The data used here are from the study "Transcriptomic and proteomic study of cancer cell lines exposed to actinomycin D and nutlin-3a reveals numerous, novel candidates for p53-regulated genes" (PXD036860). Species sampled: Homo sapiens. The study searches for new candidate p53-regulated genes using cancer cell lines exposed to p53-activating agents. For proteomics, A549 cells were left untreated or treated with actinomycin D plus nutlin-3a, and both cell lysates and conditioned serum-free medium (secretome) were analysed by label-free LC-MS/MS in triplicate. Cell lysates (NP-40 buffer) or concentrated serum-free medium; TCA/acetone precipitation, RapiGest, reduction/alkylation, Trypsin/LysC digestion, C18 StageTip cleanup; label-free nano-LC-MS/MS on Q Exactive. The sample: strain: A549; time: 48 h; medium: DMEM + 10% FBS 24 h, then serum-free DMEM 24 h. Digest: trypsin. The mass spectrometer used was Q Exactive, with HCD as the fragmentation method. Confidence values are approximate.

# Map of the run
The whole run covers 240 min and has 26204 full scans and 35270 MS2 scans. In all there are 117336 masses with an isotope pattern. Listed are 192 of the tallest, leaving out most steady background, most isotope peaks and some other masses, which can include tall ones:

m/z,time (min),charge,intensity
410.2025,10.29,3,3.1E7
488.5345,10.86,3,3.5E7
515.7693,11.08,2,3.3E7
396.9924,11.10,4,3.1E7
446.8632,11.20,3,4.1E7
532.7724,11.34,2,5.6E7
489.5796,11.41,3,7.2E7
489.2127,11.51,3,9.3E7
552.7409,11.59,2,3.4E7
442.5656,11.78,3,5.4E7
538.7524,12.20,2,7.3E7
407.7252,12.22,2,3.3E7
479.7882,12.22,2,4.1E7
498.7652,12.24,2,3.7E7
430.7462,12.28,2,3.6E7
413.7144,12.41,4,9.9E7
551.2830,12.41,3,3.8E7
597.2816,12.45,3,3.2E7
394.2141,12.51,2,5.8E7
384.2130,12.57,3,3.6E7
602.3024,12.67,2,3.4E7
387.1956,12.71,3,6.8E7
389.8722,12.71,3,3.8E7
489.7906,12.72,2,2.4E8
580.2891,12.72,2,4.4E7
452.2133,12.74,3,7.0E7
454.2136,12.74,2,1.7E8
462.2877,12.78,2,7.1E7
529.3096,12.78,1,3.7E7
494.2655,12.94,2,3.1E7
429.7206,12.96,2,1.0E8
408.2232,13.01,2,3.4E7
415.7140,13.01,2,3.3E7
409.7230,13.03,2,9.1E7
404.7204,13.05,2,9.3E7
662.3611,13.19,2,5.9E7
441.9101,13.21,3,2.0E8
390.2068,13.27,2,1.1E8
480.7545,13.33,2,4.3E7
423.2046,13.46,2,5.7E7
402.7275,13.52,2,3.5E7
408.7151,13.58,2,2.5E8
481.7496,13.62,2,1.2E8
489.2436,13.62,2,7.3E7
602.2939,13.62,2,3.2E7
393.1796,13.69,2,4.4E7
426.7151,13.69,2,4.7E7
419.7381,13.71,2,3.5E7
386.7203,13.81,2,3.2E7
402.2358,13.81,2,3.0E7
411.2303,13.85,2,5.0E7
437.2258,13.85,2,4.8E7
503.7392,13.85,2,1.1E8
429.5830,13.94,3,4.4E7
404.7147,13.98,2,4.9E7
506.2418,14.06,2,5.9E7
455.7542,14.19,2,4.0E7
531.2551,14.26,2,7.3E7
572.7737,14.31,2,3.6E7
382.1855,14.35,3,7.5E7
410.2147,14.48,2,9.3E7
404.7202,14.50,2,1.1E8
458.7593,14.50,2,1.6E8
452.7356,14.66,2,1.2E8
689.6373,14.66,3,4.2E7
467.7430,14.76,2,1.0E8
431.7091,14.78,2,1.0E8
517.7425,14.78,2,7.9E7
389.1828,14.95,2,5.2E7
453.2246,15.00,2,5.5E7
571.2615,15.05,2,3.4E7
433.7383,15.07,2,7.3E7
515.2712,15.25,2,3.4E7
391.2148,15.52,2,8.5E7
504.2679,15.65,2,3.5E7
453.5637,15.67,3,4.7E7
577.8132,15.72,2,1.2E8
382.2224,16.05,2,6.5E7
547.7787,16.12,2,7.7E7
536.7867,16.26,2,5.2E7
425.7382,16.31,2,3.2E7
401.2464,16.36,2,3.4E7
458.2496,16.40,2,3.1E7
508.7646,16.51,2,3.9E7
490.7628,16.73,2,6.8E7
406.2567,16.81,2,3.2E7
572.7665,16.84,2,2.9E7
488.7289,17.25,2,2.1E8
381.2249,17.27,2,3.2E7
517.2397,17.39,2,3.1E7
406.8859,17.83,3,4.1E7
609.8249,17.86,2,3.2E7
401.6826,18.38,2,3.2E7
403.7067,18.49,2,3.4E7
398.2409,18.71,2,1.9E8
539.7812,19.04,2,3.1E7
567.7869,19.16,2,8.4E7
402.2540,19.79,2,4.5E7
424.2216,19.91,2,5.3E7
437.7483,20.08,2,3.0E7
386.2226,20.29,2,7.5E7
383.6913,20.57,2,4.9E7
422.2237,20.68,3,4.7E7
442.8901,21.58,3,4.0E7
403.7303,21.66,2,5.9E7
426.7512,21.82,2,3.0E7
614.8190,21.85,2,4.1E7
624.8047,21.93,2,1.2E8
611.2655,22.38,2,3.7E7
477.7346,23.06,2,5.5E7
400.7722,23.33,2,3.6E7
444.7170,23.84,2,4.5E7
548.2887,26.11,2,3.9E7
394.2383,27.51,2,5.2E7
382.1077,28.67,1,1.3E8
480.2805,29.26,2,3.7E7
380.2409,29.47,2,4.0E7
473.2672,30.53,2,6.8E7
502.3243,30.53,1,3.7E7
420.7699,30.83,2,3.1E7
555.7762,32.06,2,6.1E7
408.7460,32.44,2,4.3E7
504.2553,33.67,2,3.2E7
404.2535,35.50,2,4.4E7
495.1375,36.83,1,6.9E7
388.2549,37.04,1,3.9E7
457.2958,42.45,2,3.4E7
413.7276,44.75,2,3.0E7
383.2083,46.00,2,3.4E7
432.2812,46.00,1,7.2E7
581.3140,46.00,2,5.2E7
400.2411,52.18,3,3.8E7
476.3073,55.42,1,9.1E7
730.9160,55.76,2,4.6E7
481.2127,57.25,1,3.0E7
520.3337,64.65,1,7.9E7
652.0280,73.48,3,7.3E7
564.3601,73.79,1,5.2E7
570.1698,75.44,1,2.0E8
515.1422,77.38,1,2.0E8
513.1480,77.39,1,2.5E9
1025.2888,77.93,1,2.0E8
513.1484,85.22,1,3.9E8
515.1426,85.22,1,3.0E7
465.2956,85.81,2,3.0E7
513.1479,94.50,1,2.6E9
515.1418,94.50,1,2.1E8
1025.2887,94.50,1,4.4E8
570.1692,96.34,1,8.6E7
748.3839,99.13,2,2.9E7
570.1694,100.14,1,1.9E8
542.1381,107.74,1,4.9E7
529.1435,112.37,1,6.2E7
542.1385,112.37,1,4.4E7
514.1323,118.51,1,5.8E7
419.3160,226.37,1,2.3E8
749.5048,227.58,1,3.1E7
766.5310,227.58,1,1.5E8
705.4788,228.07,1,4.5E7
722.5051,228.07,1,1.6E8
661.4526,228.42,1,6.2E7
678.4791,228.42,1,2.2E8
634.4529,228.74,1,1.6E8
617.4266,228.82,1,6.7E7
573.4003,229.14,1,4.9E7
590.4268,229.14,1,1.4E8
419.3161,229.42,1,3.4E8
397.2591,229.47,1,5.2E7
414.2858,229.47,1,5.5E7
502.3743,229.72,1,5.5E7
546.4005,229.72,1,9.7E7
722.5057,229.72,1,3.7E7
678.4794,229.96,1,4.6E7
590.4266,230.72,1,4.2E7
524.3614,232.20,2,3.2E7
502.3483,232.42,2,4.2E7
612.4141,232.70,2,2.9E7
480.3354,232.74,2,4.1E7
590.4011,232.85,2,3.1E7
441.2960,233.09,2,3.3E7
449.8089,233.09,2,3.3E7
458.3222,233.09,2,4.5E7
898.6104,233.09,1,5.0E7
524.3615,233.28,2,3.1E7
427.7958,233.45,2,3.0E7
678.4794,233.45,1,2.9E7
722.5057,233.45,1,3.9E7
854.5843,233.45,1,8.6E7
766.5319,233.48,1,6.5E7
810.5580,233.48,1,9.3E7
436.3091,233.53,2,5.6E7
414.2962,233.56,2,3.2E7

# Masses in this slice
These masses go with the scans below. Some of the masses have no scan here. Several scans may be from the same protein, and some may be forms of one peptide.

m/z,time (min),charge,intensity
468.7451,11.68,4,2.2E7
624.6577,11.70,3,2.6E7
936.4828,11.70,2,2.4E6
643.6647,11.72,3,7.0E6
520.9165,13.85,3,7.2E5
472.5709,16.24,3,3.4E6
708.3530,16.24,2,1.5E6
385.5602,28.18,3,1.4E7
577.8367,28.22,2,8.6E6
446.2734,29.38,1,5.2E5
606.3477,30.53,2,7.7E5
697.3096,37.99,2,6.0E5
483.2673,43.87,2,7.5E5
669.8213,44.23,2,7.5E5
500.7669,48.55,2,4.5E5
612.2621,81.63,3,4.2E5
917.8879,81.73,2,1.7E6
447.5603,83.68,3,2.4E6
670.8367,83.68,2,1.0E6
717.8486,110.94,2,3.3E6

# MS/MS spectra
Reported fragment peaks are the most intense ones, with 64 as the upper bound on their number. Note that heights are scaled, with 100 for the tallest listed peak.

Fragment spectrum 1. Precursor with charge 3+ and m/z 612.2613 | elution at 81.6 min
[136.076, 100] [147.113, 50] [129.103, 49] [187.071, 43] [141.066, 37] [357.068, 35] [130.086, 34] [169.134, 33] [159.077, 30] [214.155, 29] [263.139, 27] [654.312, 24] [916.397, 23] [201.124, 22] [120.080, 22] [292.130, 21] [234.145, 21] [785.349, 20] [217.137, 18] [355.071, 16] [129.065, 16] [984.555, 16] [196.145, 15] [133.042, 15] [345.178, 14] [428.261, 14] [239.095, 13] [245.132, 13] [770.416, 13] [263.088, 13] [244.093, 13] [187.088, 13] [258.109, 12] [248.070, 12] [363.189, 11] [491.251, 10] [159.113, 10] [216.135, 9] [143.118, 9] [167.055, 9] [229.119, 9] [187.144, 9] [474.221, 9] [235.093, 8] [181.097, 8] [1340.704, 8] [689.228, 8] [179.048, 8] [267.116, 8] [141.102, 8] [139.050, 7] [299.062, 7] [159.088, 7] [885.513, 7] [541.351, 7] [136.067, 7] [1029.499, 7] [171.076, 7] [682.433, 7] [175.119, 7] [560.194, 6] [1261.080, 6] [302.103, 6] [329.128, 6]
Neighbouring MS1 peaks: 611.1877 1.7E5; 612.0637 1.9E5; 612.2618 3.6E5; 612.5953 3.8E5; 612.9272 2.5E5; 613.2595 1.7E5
Annotation: imm. Y = 136.08 | y1 = 147.11 | y1-H2O = 129.10 | b2 = 187.07 | y1-NH3 = 130.09 | a2 = 159.08 | y5 = 654.31 | y7 = 916.40 | y2 = 234.15 | y6 = 785.35 | imm. C(cam) = 133.04 | y3-H2O = 345.18 | b3 = 244.09 | y3 = 363.19 | y4 = 491.25 | y2-H2O = 216.14 | y4-NH3 = 474.22 | b7-H2O = 689.23
What it could be:
- ADGESC(+57.02)SVLMMYQESK (99%)

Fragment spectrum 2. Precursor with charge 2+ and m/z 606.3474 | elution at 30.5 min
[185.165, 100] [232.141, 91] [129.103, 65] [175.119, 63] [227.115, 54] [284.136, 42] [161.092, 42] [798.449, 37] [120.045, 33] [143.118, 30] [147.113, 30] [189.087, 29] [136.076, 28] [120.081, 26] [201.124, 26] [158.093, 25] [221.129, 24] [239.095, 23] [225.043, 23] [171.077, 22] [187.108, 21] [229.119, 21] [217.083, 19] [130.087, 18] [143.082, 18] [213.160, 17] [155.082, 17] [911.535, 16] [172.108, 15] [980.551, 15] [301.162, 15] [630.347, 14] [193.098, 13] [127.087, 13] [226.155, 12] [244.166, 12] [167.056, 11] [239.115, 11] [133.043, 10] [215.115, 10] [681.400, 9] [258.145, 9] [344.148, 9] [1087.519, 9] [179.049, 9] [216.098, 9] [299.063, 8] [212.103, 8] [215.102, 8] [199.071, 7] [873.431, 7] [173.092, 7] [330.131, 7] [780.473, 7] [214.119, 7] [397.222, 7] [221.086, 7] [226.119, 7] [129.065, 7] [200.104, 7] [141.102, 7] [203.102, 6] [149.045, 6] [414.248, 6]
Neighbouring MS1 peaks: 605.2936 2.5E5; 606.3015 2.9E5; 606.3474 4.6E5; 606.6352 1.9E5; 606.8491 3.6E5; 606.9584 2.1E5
Annotation: y2 = 232.14 | y1 = 175.12 | b2-NH3 = 284.14 | y8 = 798.45 | y1-NH3 = 158.09 | y9 = 911.54 | b9 = 980.55 | b2 = 301.16 | y2-NH3 = 215.12 | b6 = 681.40 | b7 = 780.47 | b3-NH3 = 397.22 | b3 = 414.25
What it could be:
- (+57.02)-SRLPGIVAEGR (70%)

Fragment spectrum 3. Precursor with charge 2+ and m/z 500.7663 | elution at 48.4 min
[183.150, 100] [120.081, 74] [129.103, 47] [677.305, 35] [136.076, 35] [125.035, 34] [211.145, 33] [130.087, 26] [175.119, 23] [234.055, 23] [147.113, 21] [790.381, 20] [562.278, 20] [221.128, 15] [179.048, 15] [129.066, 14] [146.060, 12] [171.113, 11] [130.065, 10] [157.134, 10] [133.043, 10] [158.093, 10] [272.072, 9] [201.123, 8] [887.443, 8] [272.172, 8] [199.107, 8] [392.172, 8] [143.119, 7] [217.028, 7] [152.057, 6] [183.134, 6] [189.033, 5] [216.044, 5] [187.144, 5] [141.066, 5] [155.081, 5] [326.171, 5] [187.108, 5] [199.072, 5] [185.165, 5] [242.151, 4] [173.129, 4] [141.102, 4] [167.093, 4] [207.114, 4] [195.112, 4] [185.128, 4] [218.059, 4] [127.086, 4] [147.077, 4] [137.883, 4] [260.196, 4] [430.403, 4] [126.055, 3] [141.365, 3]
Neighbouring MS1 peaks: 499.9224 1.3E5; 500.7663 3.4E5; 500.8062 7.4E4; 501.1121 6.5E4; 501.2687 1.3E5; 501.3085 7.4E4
Annotation: a2 = 183.15 | y6 = 677.31 | b2 = 211.15 | y1 = 175.12 | y5 = 562.28 | imm. C(cam) = 133.04 | y1-NH3 = 158.09 | y8 = 887.44 | y3 = 392.17 | internal PLN(+0.98) = 326.17
What it could be:
- IPLN(+0.98)GLGC(+57.02)R (99%)

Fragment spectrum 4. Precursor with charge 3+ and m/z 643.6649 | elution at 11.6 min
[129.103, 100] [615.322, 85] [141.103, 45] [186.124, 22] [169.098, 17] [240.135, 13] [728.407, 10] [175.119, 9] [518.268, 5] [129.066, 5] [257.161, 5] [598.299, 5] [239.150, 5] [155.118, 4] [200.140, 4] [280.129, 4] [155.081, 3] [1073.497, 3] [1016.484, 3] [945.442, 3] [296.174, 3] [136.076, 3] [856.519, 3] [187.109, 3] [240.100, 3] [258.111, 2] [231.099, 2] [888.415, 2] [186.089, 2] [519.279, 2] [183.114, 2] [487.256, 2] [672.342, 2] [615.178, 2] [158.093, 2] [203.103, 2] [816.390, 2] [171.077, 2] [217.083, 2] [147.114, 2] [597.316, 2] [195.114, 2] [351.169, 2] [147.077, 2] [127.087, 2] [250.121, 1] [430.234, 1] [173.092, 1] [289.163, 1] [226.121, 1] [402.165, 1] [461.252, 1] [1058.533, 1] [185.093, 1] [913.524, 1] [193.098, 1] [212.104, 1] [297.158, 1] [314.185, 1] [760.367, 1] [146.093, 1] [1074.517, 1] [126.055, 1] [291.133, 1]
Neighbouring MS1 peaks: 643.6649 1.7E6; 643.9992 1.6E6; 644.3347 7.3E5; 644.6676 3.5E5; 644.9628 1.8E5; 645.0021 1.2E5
Annotation: y6 = 615.32 | b1 = 186.12 | b2-NH3 = 240.14 | y7 = 728.41 | y1 = 175.12 | y5 = 518.27 | internal GA = 129.07 | b2 = 257.16 | y6-NH3 = 598.30 | b2-H2O = 239.15 | internal PG = 155.08 | b10 = 1073.50 | b9 = 945.44 | internal EQ-H2O = 240.10 | internal EQ = 258.11 | internal TE = 231.10 | internal GQ = 186.09 | b4 = 487.26 | b6 = 672.34 | y1-NH3 = 158.09 | internal TE-CO = 203.10 | b8 = 816.39 | internal SE = 217.08 | y6-H2O = 597.32 | internal PG-CO = 127.09 | internal AT = 173.09 | y2 = 289.16 | internal PGA = 226.12 | internal QGSE = 402.17 | y4 = 461.25
What it could be:
- (+57.02)-KATEGQGSEQKIPGATNR (55%)

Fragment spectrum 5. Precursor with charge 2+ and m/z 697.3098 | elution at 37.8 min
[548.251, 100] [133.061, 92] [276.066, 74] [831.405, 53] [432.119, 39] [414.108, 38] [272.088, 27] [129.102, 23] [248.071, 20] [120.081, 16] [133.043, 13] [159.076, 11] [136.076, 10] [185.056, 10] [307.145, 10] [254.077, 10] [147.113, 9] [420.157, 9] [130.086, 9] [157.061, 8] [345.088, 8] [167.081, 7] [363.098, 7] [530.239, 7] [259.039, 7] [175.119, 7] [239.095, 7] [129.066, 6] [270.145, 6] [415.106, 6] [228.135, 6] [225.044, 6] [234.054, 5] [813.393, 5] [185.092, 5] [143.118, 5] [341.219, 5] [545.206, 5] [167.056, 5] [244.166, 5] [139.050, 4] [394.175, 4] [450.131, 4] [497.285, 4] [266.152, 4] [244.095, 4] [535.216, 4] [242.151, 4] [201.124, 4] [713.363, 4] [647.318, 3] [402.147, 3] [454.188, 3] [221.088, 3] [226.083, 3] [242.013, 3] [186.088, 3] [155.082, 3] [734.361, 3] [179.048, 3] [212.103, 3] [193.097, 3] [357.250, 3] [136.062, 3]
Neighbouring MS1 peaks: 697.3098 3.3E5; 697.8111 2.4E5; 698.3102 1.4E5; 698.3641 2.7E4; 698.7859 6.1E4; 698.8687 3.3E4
Annotation: y5 = 548.25 | b2 = 276.07 | y8 = 831.41 | b4-H2O = 432.12 | y1-H2O = 129.10 | a2 = 248.07 | imm. C(cam) = 133.04 | y2 = 307.15 | y1 = 147.11 | y1-NH3 = 130.09 | b3-H2O = 345.09 | internal PS-H2O = 167.08 | b3 = 363.10 | y5-H2O = 530.24 | y8-H2O = 813.39 | internal PS = 185.09 | b5-H2O = 545.21 | y3 = 394.18 | b4 = 450.13 | internal SI = 201.12 | y6 = 647.32 | internal PGSC(+57.02) = 402.15 | internal PG = 155.08 | y7 = 734.36
What it could be:
- DC(+57.02)SSIPSVPGSC(+57.02)K (99%)

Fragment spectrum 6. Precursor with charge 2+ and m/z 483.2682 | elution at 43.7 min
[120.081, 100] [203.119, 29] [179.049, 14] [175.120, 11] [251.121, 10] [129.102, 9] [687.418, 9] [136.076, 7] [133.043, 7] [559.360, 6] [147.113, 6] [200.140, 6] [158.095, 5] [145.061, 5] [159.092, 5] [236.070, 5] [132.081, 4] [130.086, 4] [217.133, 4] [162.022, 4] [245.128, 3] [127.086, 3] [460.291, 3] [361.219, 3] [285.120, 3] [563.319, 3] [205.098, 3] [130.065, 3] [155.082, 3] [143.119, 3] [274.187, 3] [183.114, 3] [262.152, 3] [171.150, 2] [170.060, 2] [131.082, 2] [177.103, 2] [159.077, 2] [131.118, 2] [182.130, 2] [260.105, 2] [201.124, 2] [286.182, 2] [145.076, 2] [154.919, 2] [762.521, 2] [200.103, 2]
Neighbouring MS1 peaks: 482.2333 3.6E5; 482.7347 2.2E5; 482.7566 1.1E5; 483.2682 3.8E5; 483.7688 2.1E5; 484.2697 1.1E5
Annotation: imm. F = 120.08 | y1 = 175.12 | a2 = 251.12 | y6 = 687.42 | y5 = 559.36 | y1-NH3 = 158.10 | y2-NH3 = 245.13 | y4 = 460.29 | y3 = 361.22 | y2 = 262.15 | internal MQ = 260.11
What it could be:
- FMQVVVSR (90%)

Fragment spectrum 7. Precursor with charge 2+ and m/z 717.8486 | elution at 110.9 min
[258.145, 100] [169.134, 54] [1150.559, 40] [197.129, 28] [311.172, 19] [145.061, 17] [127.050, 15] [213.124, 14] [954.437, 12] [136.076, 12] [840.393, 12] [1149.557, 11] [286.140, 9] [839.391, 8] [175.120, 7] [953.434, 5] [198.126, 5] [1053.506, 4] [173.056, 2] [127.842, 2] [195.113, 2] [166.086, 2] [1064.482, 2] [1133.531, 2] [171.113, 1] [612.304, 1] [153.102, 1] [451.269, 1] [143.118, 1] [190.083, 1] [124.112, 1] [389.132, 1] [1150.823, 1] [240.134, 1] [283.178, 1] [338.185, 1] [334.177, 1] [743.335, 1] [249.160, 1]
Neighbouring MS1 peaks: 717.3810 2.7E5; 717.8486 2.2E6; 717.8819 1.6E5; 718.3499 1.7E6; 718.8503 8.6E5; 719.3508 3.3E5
Annotation: a2 = 258.15 | internal PV-CO = 169.13 | internal PV = 197.13 | internal PVN = 311.17 | a1 = 145.06 | imm. Y = 136.08 | y9 = 1149.56 | b2 = 286.14 | y6 = 839.39 | y1 = 175.12 | y7 = 953.43 | b1 = 173.06 | y3 = 451.27 | internal PMC(+57.02) = 389.13 | y2 = 338.19
What it could be:
- (+57.02)-DIPVNPMC(+57.02)IYR (70%)

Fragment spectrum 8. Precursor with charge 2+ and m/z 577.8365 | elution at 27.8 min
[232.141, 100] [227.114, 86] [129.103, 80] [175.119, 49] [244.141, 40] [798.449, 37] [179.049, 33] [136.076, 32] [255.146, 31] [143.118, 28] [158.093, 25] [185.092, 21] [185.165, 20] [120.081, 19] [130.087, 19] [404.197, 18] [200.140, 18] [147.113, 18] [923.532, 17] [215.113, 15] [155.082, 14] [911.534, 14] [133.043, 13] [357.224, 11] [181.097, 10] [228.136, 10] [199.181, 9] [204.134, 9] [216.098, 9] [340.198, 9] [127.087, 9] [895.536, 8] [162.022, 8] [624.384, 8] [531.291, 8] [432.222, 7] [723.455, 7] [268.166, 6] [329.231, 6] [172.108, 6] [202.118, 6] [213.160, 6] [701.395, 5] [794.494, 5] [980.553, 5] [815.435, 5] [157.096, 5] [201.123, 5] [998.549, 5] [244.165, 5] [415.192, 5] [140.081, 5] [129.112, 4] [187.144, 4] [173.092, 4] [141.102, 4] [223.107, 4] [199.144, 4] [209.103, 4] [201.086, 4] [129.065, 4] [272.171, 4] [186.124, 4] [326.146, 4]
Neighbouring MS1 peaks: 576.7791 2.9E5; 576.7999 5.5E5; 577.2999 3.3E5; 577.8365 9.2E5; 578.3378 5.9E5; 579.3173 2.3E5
Annotation: y2 = 232.14 | b2-NH3 = 227.11 | y1 = 175.12 | b2 = 244.14 | y8 = 798.45 | y1-NH3 = 158.09 | internal IV-CO = 185.17 | b9 = 923.53 | y2-NH3 = 215.11 | internal PG = 155.08 | y9 = 911.53 | b3 = 357.22 | b3-NH3 = 340.20 | internal PG-CO = 127.09 | a9 = 895.54 | b6 = 624.38 | y5 = 531.29 | y4 = 432.22 | b7 = 723.46 | internal LPG = 268.17 | a3 = 329.23 | internal IV = 213.16 | y7 = 701.40 | b8 = 794.49 | b10 = 980.55 | y4-NH3 = 415.19 | internal AE-CO = 173.09 | internal AE = 201.09
What it could be:
- SRLPGIVAEGR (99%)

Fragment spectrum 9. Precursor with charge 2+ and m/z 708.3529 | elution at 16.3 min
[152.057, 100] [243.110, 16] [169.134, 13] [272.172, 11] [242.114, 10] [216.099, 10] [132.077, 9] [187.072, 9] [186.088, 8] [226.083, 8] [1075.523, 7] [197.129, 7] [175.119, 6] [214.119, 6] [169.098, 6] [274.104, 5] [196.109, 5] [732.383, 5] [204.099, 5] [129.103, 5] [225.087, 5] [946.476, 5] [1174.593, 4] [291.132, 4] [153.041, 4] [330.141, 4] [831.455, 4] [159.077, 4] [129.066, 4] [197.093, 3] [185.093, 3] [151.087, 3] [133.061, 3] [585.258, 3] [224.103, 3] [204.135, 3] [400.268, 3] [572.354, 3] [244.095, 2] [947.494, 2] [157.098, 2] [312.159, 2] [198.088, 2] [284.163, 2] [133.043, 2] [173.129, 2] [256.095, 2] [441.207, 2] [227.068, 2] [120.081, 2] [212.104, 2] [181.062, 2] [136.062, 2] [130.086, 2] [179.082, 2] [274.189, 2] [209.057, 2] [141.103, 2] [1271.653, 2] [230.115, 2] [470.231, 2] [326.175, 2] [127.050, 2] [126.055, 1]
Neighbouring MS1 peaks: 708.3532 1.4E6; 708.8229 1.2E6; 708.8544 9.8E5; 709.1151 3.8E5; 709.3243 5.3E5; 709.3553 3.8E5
Annotation: y2 = 272.17 | b2 = 242.11 | y9 = 1075.52 | y1 = 175.12 | a2 = 214.12 | y6 = 732.38 | y8 = 946.48 | y10 = 1174.59 | y7 = 831.46 | b5 = 585.26 | b2-H2O = 224.10 | y3 = 400.27 | y5 = 572.35 | imm. C(cam) = 133.04 | y11 = 1271.65 | b4 = 470.23
What it could be:
- (+57.02)-SPVEDVC(+57.02)TAKPR (85%)

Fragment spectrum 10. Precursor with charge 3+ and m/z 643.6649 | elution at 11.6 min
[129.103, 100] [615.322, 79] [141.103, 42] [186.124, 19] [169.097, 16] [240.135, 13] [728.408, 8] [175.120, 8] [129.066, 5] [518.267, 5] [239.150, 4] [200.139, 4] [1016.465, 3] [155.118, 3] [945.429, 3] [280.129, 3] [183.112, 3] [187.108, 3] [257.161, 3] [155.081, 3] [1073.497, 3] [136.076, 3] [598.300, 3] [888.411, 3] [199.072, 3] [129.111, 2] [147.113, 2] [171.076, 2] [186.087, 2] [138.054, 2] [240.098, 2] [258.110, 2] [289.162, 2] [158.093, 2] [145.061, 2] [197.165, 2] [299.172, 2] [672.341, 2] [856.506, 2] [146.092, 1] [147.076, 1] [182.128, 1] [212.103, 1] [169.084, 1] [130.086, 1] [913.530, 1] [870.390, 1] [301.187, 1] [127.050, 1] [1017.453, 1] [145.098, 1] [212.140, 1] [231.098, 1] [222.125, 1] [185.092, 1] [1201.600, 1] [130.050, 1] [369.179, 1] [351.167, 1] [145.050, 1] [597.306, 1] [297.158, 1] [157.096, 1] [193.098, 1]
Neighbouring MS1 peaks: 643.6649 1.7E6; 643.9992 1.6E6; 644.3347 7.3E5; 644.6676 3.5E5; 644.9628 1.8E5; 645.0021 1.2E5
Annotation: y6 = 615.32 | b1 = 186.12 | b2-NH3 = 240.14 | y7 = 728.41 | y1 = 175.12 | y5 = 518.27 | b2-H2O = 239.15 | b9 = 945.43 | b2 = 257.16 | b10 = 1073.50 | y6-NH3 = 598.30 | y2 = 289.16 | y1-NH3 = 158.09 | y8 = 856.51 | y4-H2O^2+ = 222.13 | y6-H2O = 597.31
What it could be:
- (+57.02)-KATEGQGSEQKIPGATNR (25%)
- KATEGQGSEQK(+57.02)IPGATNR (20%)
- KATE(+57.02)GQGSEQKIPGATNR (10%)
- KATEGQGSE(+57.02)QKIPGATNR (5%)

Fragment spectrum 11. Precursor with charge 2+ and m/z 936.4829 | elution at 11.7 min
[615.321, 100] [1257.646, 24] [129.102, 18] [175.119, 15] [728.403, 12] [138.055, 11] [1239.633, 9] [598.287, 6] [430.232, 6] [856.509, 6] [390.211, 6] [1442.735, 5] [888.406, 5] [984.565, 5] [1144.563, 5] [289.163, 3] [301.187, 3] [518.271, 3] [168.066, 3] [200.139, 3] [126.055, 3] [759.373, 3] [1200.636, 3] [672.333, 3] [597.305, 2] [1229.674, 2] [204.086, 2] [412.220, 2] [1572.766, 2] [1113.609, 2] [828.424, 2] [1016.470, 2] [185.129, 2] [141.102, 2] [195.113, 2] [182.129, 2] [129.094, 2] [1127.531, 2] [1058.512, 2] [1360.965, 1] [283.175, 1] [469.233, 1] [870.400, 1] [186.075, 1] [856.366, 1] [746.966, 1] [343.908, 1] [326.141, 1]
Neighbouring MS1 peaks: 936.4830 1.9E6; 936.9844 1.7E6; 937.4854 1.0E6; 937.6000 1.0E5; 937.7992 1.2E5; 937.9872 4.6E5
Annotation: b6 = 615.32 | b12 = 1257.65 | y1 = 175.12 | y7 = 728.40 | b12-H2O = 1239.63 | b6-NH3 = 598.29 | b4 = 430.23 | y8 = 856.51 | y3 = 390.21 | y14 = 1442.74 | b9 = 888.41 | y9 = 984.57 | b11 = 1144.56 | y2 = 289.16 | b3 = 301.19 | y5 = 518.27 | b2 = 200.14 | b8 = 759.37 | y11 = 1200.64 | b7 = 672.33 | b6-H2O = 597.31 | b4-H2O = 412.22 | y10 = 1113.61 | b10 = 1016.47 | b2-H2O = 182.13 | b11-NH3 = 1127.53 | b3-H2O = 283.18 | b5-H2O = 469.23 | b9-H2O = 870.40
What it could be:
- KATEGQGSEQKIPGATNR (99%)

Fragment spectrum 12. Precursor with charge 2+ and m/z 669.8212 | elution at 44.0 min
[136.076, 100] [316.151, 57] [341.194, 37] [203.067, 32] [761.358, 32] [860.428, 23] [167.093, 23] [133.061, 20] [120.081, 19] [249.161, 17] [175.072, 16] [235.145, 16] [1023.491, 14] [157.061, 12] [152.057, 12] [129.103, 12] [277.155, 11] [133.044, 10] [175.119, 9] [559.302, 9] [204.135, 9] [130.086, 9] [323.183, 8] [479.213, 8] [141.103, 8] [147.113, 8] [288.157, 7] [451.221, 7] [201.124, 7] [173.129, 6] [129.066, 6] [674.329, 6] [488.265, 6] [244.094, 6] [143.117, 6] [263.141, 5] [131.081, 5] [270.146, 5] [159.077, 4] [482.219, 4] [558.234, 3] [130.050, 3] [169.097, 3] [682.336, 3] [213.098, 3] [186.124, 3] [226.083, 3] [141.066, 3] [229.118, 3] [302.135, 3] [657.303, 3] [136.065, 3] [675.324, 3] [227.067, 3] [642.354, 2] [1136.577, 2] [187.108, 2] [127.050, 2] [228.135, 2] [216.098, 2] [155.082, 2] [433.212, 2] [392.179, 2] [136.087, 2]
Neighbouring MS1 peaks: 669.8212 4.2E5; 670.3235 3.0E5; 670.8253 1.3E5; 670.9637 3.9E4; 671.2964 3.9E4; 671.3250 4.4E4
Annotation: imm. Y = 136.08 | b3 = 316.15 | y2 = 341.19 | b2 = 203.07 | y6 = 761.36 | y7 = 860.43 | imm. F = 120.08 | internal LY-CO = 249.16 | a2 = 175.07 | internal YV-CO = 235.15 | y8 = 1023.49 | y1-H2O = 129.10 | internal LY = 277.16 | y4 = 559.30 | y1-NH3 = 130.09 | y2-H2O = 323.18 | b4 = 479.21 | y1 = 147.11 | a3 = 288.16 | a4 = 451.22 | internal DL-CO = 201.12 | y5 = 674.33 | y3 = 488.27 | internal YV = 263.14 | internal VS-H2O = 169.10 | internal DL = 229.12 | internal VSD = 302.14 | y5-NH3 = 657.30 | y9 = 1136.58 | internal VS = 187.11 | internal DLY = 392.18
What it could be:
- SDLYVSDAFH(+57.02)K (70%)

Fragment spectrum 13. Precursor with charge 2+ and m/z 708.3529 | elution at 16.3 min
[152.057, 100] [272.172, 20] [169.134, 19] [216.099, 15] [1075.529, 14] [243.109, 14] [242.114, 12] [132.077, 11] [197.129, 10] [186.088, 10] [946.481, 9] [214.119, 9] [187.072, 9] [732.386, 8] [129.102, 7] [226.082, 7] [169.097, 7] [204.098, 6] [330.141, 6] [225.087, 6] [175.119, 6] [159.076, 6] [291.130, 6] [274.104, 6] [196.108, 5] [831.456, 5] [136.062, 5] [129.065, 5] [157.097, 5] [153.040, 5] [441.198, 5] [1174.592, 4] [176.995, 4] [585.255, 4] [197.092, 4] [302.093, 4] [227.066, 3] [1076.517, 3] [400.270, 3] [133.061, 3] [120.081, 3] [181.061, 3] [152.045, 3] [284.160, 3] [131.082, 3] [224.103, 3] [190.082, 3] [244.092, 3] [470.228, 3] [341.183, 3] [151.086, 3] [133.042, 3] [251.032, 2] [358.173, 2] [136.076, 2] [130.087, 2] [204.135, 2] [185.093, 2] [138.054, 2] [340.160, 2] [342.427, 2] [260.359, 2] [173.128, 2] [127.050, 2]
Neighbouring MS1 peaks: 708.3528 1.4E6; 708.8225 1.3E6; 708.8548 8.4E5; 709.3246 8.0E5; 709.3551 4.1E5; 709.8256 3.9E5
Same precursor as scan 9 and at about the same time. Shared peaks include that scan's y1, y2, y3, y6, y7, y8, y9 and y10.
Annotation: y2 = 272.17 | y9 = 1075.53 | b2 = 242.11 | y8 = 946.48 | a2 = 214.12 | y6 = 732.39 | y1 = 175.12 | y7 = 831.46 | internal PVED = 441.20 | y10 = 1174.59 | b5 = 585.26 | y3 = 400.27 | b2-H2O = 224.10 | b4 = 470.23 | b3 = 341.18 | imm. C(cam) = 133.04
What it could be:
- (+57.02)-SPVEDVC(+57.02)TAKPR (70%)

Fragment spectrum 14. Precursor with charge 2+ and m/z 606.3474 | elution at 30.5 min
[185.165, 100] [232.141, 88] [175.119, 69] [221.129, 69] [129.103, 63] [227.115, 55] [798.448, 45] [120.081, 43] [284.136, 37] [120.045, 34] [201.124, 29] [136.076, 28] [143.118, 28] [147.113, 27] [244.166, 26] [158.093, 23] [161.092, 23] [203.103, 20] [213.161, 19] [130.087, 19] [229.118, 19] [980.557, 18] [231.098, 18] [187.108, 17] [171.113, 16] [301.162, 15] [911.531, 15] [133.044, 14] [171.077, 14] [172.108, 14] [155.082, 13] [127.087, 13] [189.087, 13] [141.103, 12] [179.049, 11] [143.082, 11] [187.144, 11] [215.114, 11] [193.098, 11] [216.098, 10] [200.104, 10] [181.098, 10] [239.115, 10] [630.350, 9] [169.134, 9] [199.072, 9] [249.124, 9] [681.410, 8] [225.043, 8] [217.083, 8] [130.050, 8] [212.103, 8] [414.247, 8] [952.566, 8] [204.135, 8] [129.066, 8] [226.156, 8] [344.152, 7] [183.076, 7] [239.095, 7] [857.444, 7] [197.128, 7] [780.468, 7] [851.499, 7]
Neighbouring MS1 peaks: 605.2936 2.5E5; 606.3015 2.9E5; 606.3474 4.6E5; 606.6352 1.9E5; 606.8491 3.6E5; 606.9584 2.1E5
Relative to scan 8, the neutral mass is about 57.02 Da heavier. Recurring here: that scan's y1, y2, y8 and y9. Shifted by that mass: scan 8's b2 to 301.16, b3 to 414.25, b6 to 681.41, b7 to 780.47, b9 to 980.56.
Annotation: y2 = 232.14 | y1 = 175.12 | y8 = 798.45 | b2-NH3 = 284.14 | y1-NH3 = 158.09 | b9 = 980.56 | b2 = 301.16 | y9 = 911.53 | y2-NH3 = 215.11 | b6 = 681.41 | b3 = 414.25 | y3-NH3 = 344.15 | b7 = 780.47
What it could be:
- (+57.02)-SRLPGIVAEGR (65%)

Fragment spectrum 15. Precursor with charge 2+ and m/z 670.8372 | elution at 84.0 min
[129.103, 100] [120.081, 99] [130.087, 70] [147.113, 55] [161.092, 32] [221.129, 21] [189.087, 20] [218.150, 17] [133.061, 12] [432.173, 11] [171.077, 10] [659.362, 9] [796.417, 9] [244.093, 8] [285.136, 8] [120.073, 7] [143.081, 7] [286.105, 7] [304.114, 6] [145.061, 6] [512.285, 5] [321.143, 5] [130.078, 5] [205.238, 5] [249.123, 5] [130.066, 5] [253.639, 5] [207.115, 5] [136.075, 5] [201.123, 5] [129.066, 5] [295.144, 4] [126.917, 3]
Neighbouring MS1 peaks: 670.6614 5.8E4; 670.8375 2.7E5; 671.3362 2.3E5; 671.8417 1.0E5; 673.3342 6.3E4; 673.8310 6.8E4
Annotation: y1-H2O = 129.10 | imm. F = 120.08 | y1-NH3 = 130.09 | y1 = 147.11 | a2 = 161.09 | b2 = 189.09 | y2 = 218.15 | b4 = 432.17 | b2-H2O = 171.08 | y5 = 659.36 | y6 = 796.42 | internal DQ = 244.09 | internal HF = 285.14 | b3-H2O = 286.11 | b3 = 304.11 | y4 = 512.29 | y2-NH3 = 201.12 | internal FF = 295.14
What it could be:
- TSDQIHFFFAK (99%)

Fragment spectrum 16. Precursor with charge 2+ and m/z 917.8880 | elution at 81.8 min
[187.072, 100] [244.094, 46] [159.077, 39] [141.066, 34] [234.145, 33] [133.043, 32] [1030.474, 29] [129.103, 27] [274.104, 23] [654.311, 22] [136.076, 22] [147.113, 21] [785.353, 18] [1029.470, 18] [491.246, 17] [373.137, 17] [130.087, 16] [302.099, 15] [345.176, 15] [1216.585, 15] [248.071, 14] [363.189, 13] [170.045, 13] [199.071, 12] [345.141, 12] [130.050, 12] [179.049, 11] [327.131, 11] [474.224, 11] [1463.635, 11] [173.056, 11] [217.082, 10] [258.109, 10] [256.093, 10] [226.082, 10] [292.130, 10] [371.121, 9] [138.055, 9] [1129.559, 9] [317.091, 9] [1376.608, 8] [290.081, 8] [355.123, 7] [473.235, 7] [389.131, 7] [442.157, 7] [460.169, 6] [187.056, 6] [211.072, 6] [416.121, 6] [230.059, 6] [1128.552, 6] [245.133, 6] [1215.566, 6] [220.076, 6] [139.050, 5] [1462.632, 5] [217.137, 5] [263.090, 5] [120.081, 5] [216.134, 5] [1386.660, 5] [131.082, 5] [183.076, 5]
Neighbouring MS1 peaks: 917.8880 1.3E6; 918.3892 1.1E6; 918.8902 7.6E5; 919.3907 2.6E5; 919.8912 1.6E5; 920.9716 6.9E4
The same neutral mass as scan 1, at another charge and at about the same time. Recurring here: that scan's b2, b3, y1, y2, y3, y4, y5 and y6.
Annotation: b2 = 187.07 | b3 = 244.09 | a2 = 159.08 | y2 = 234.15 | imm. C(cam) = 133.04 | y1-H2O = 129.10 | internal GES = 274.10 | y5 = 654.31 | imm. Y = 136.08 | y1 = 147.11 | y6 = 785.35 | y8 = 1029.47 | y4 = 491.25 | b4 = 373.14 | y1-NH3 = 130.09 | internal DGE = 302.10 | y3-H2O = 345.18 | internal SC(+57.02) = 248.07 | y3 = 363.19 | internal ES-H2O = 199.07 | a4 = 345.14 | y4-NH3 = 474.22 | internal DG = 173.06 | internal ES = 217.08 | internal QE = 258.11 | internal GES-H2O = 256.09 | b3-H2O = 226.08 | internal YQ = 292.13 | b4-H2O = 355.12 | y4-H2O = 473.24 | internal DGES = 389.13 | b5-H2O = 442.16 | b5 = 460.17 | internal SC(+57.02)-H2O = 230.06 | y9 = 1128.55 | internal LM = 245.13 | internal SC(+57.02)-CO = 220.08 | y12 = 1462.63 | internal LM-CO = 217.14 | internal MM = 263.09 | y2-H2O = 216.13
What it could be:
- ADGESC(+57.02)SVLMMYQESK (99%)

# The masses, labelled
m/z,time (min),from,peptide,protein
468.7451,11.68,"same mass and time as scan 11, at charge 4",KATEGQGSEQKIPGATNR,"SERPINC1 of Bos taurus, a contaminant"
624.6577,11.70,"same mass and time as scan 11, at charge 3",KATEGQGSEQKIPGATNR,"SERPINC1 of Bos taurus, a contaminant"
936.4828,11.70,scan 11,KATEGQGSEQKIPGATNR,"SERPINC1 of Bos taurus, a contaminant"
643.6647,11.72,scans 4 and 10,(+57.02)-KATEGQGSEQKIPGATNR (uncertain),"SERPINC1 of Bos taurus, a contaminant, if the peptide is right"
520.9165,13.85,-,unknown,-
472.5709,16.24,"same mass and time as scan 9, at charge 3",(+57.02)-SPVEDVC(+57.02)TAKPR,"SERPINC1 of Bos taurus, a contaminant"
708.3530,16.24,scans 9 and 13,(+57.02)-SPVEDVC(+57.02)TAKPR,"SERPINC1 of Bos taurus, a contaminant"
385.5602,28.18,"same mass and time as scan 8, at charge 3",SRLPGIVAEGR,"SERPINC1 of Bos taurus, a contaminant"
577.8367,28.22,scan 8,SRLPGIVAEGR,"SERPINC1 of Bos taurus, a contaminant"
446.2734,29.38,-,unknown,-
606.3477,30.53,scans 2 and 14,(+57.02)-SRLPGIVAEGR (uncertain),"SERPINC1 of Bos taurus, a contaminant, if the peptide is right"
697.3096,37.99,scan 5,DC(+57.02)SSIPSVPGSC(+57.02)K,EPHB2
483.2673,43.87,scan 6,FMQVVVSR,MET
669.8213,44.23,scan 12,SDLYVSDAFH(+57.02)K (uncertain),"SERPINC1 of Bos taurus, a contaminant, if the peptide is right"
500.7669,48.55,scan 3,IPLN(+0.98)GLGC(+57.02)R,MET
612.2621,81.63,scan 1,ADGESC(+57.02)SVLMMYQESK,"SERPINC1 of Bos taurus, a contaminant"
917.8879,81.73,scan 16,ADGESC(+57.02)SVLMMYQESK,"SERPINC1 of Bos taurus, a contaminant"
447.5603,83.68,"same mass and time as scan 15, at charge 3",TSDQIHFFFAK,"SERPINC1 of Bos taurus, a contaminant"
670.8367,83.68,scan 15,TSDQIHFFFAK,"SERPINC1 of Bos taurus, a contaminant"
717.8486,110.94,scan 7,(+57.02)-DIPVNPMC(+57.02)IYR (uncertain),"SERPINC1 of Bos taurus, a contaminant, if the peptide is right"

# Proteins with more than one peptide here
- Scans 1, 8, 9, 11, 15 and 16: 5 peptides of Antithrombin-III (SERPINC1, P41361, Bos taurus), a common contaminant. These scans cover residues 35-46, 62-79, 148-158, 275-290 and 382-392 of its 465 residues. Scans 2, 4, 7, 10, 12, 13 and 14 may belong here too.
- Scans 3 and 6: 2 peptides of Hepatocyte growth factor receptor (MET, P08581). These scans cover residues 462-469 and 513-521 of its 1390 residues.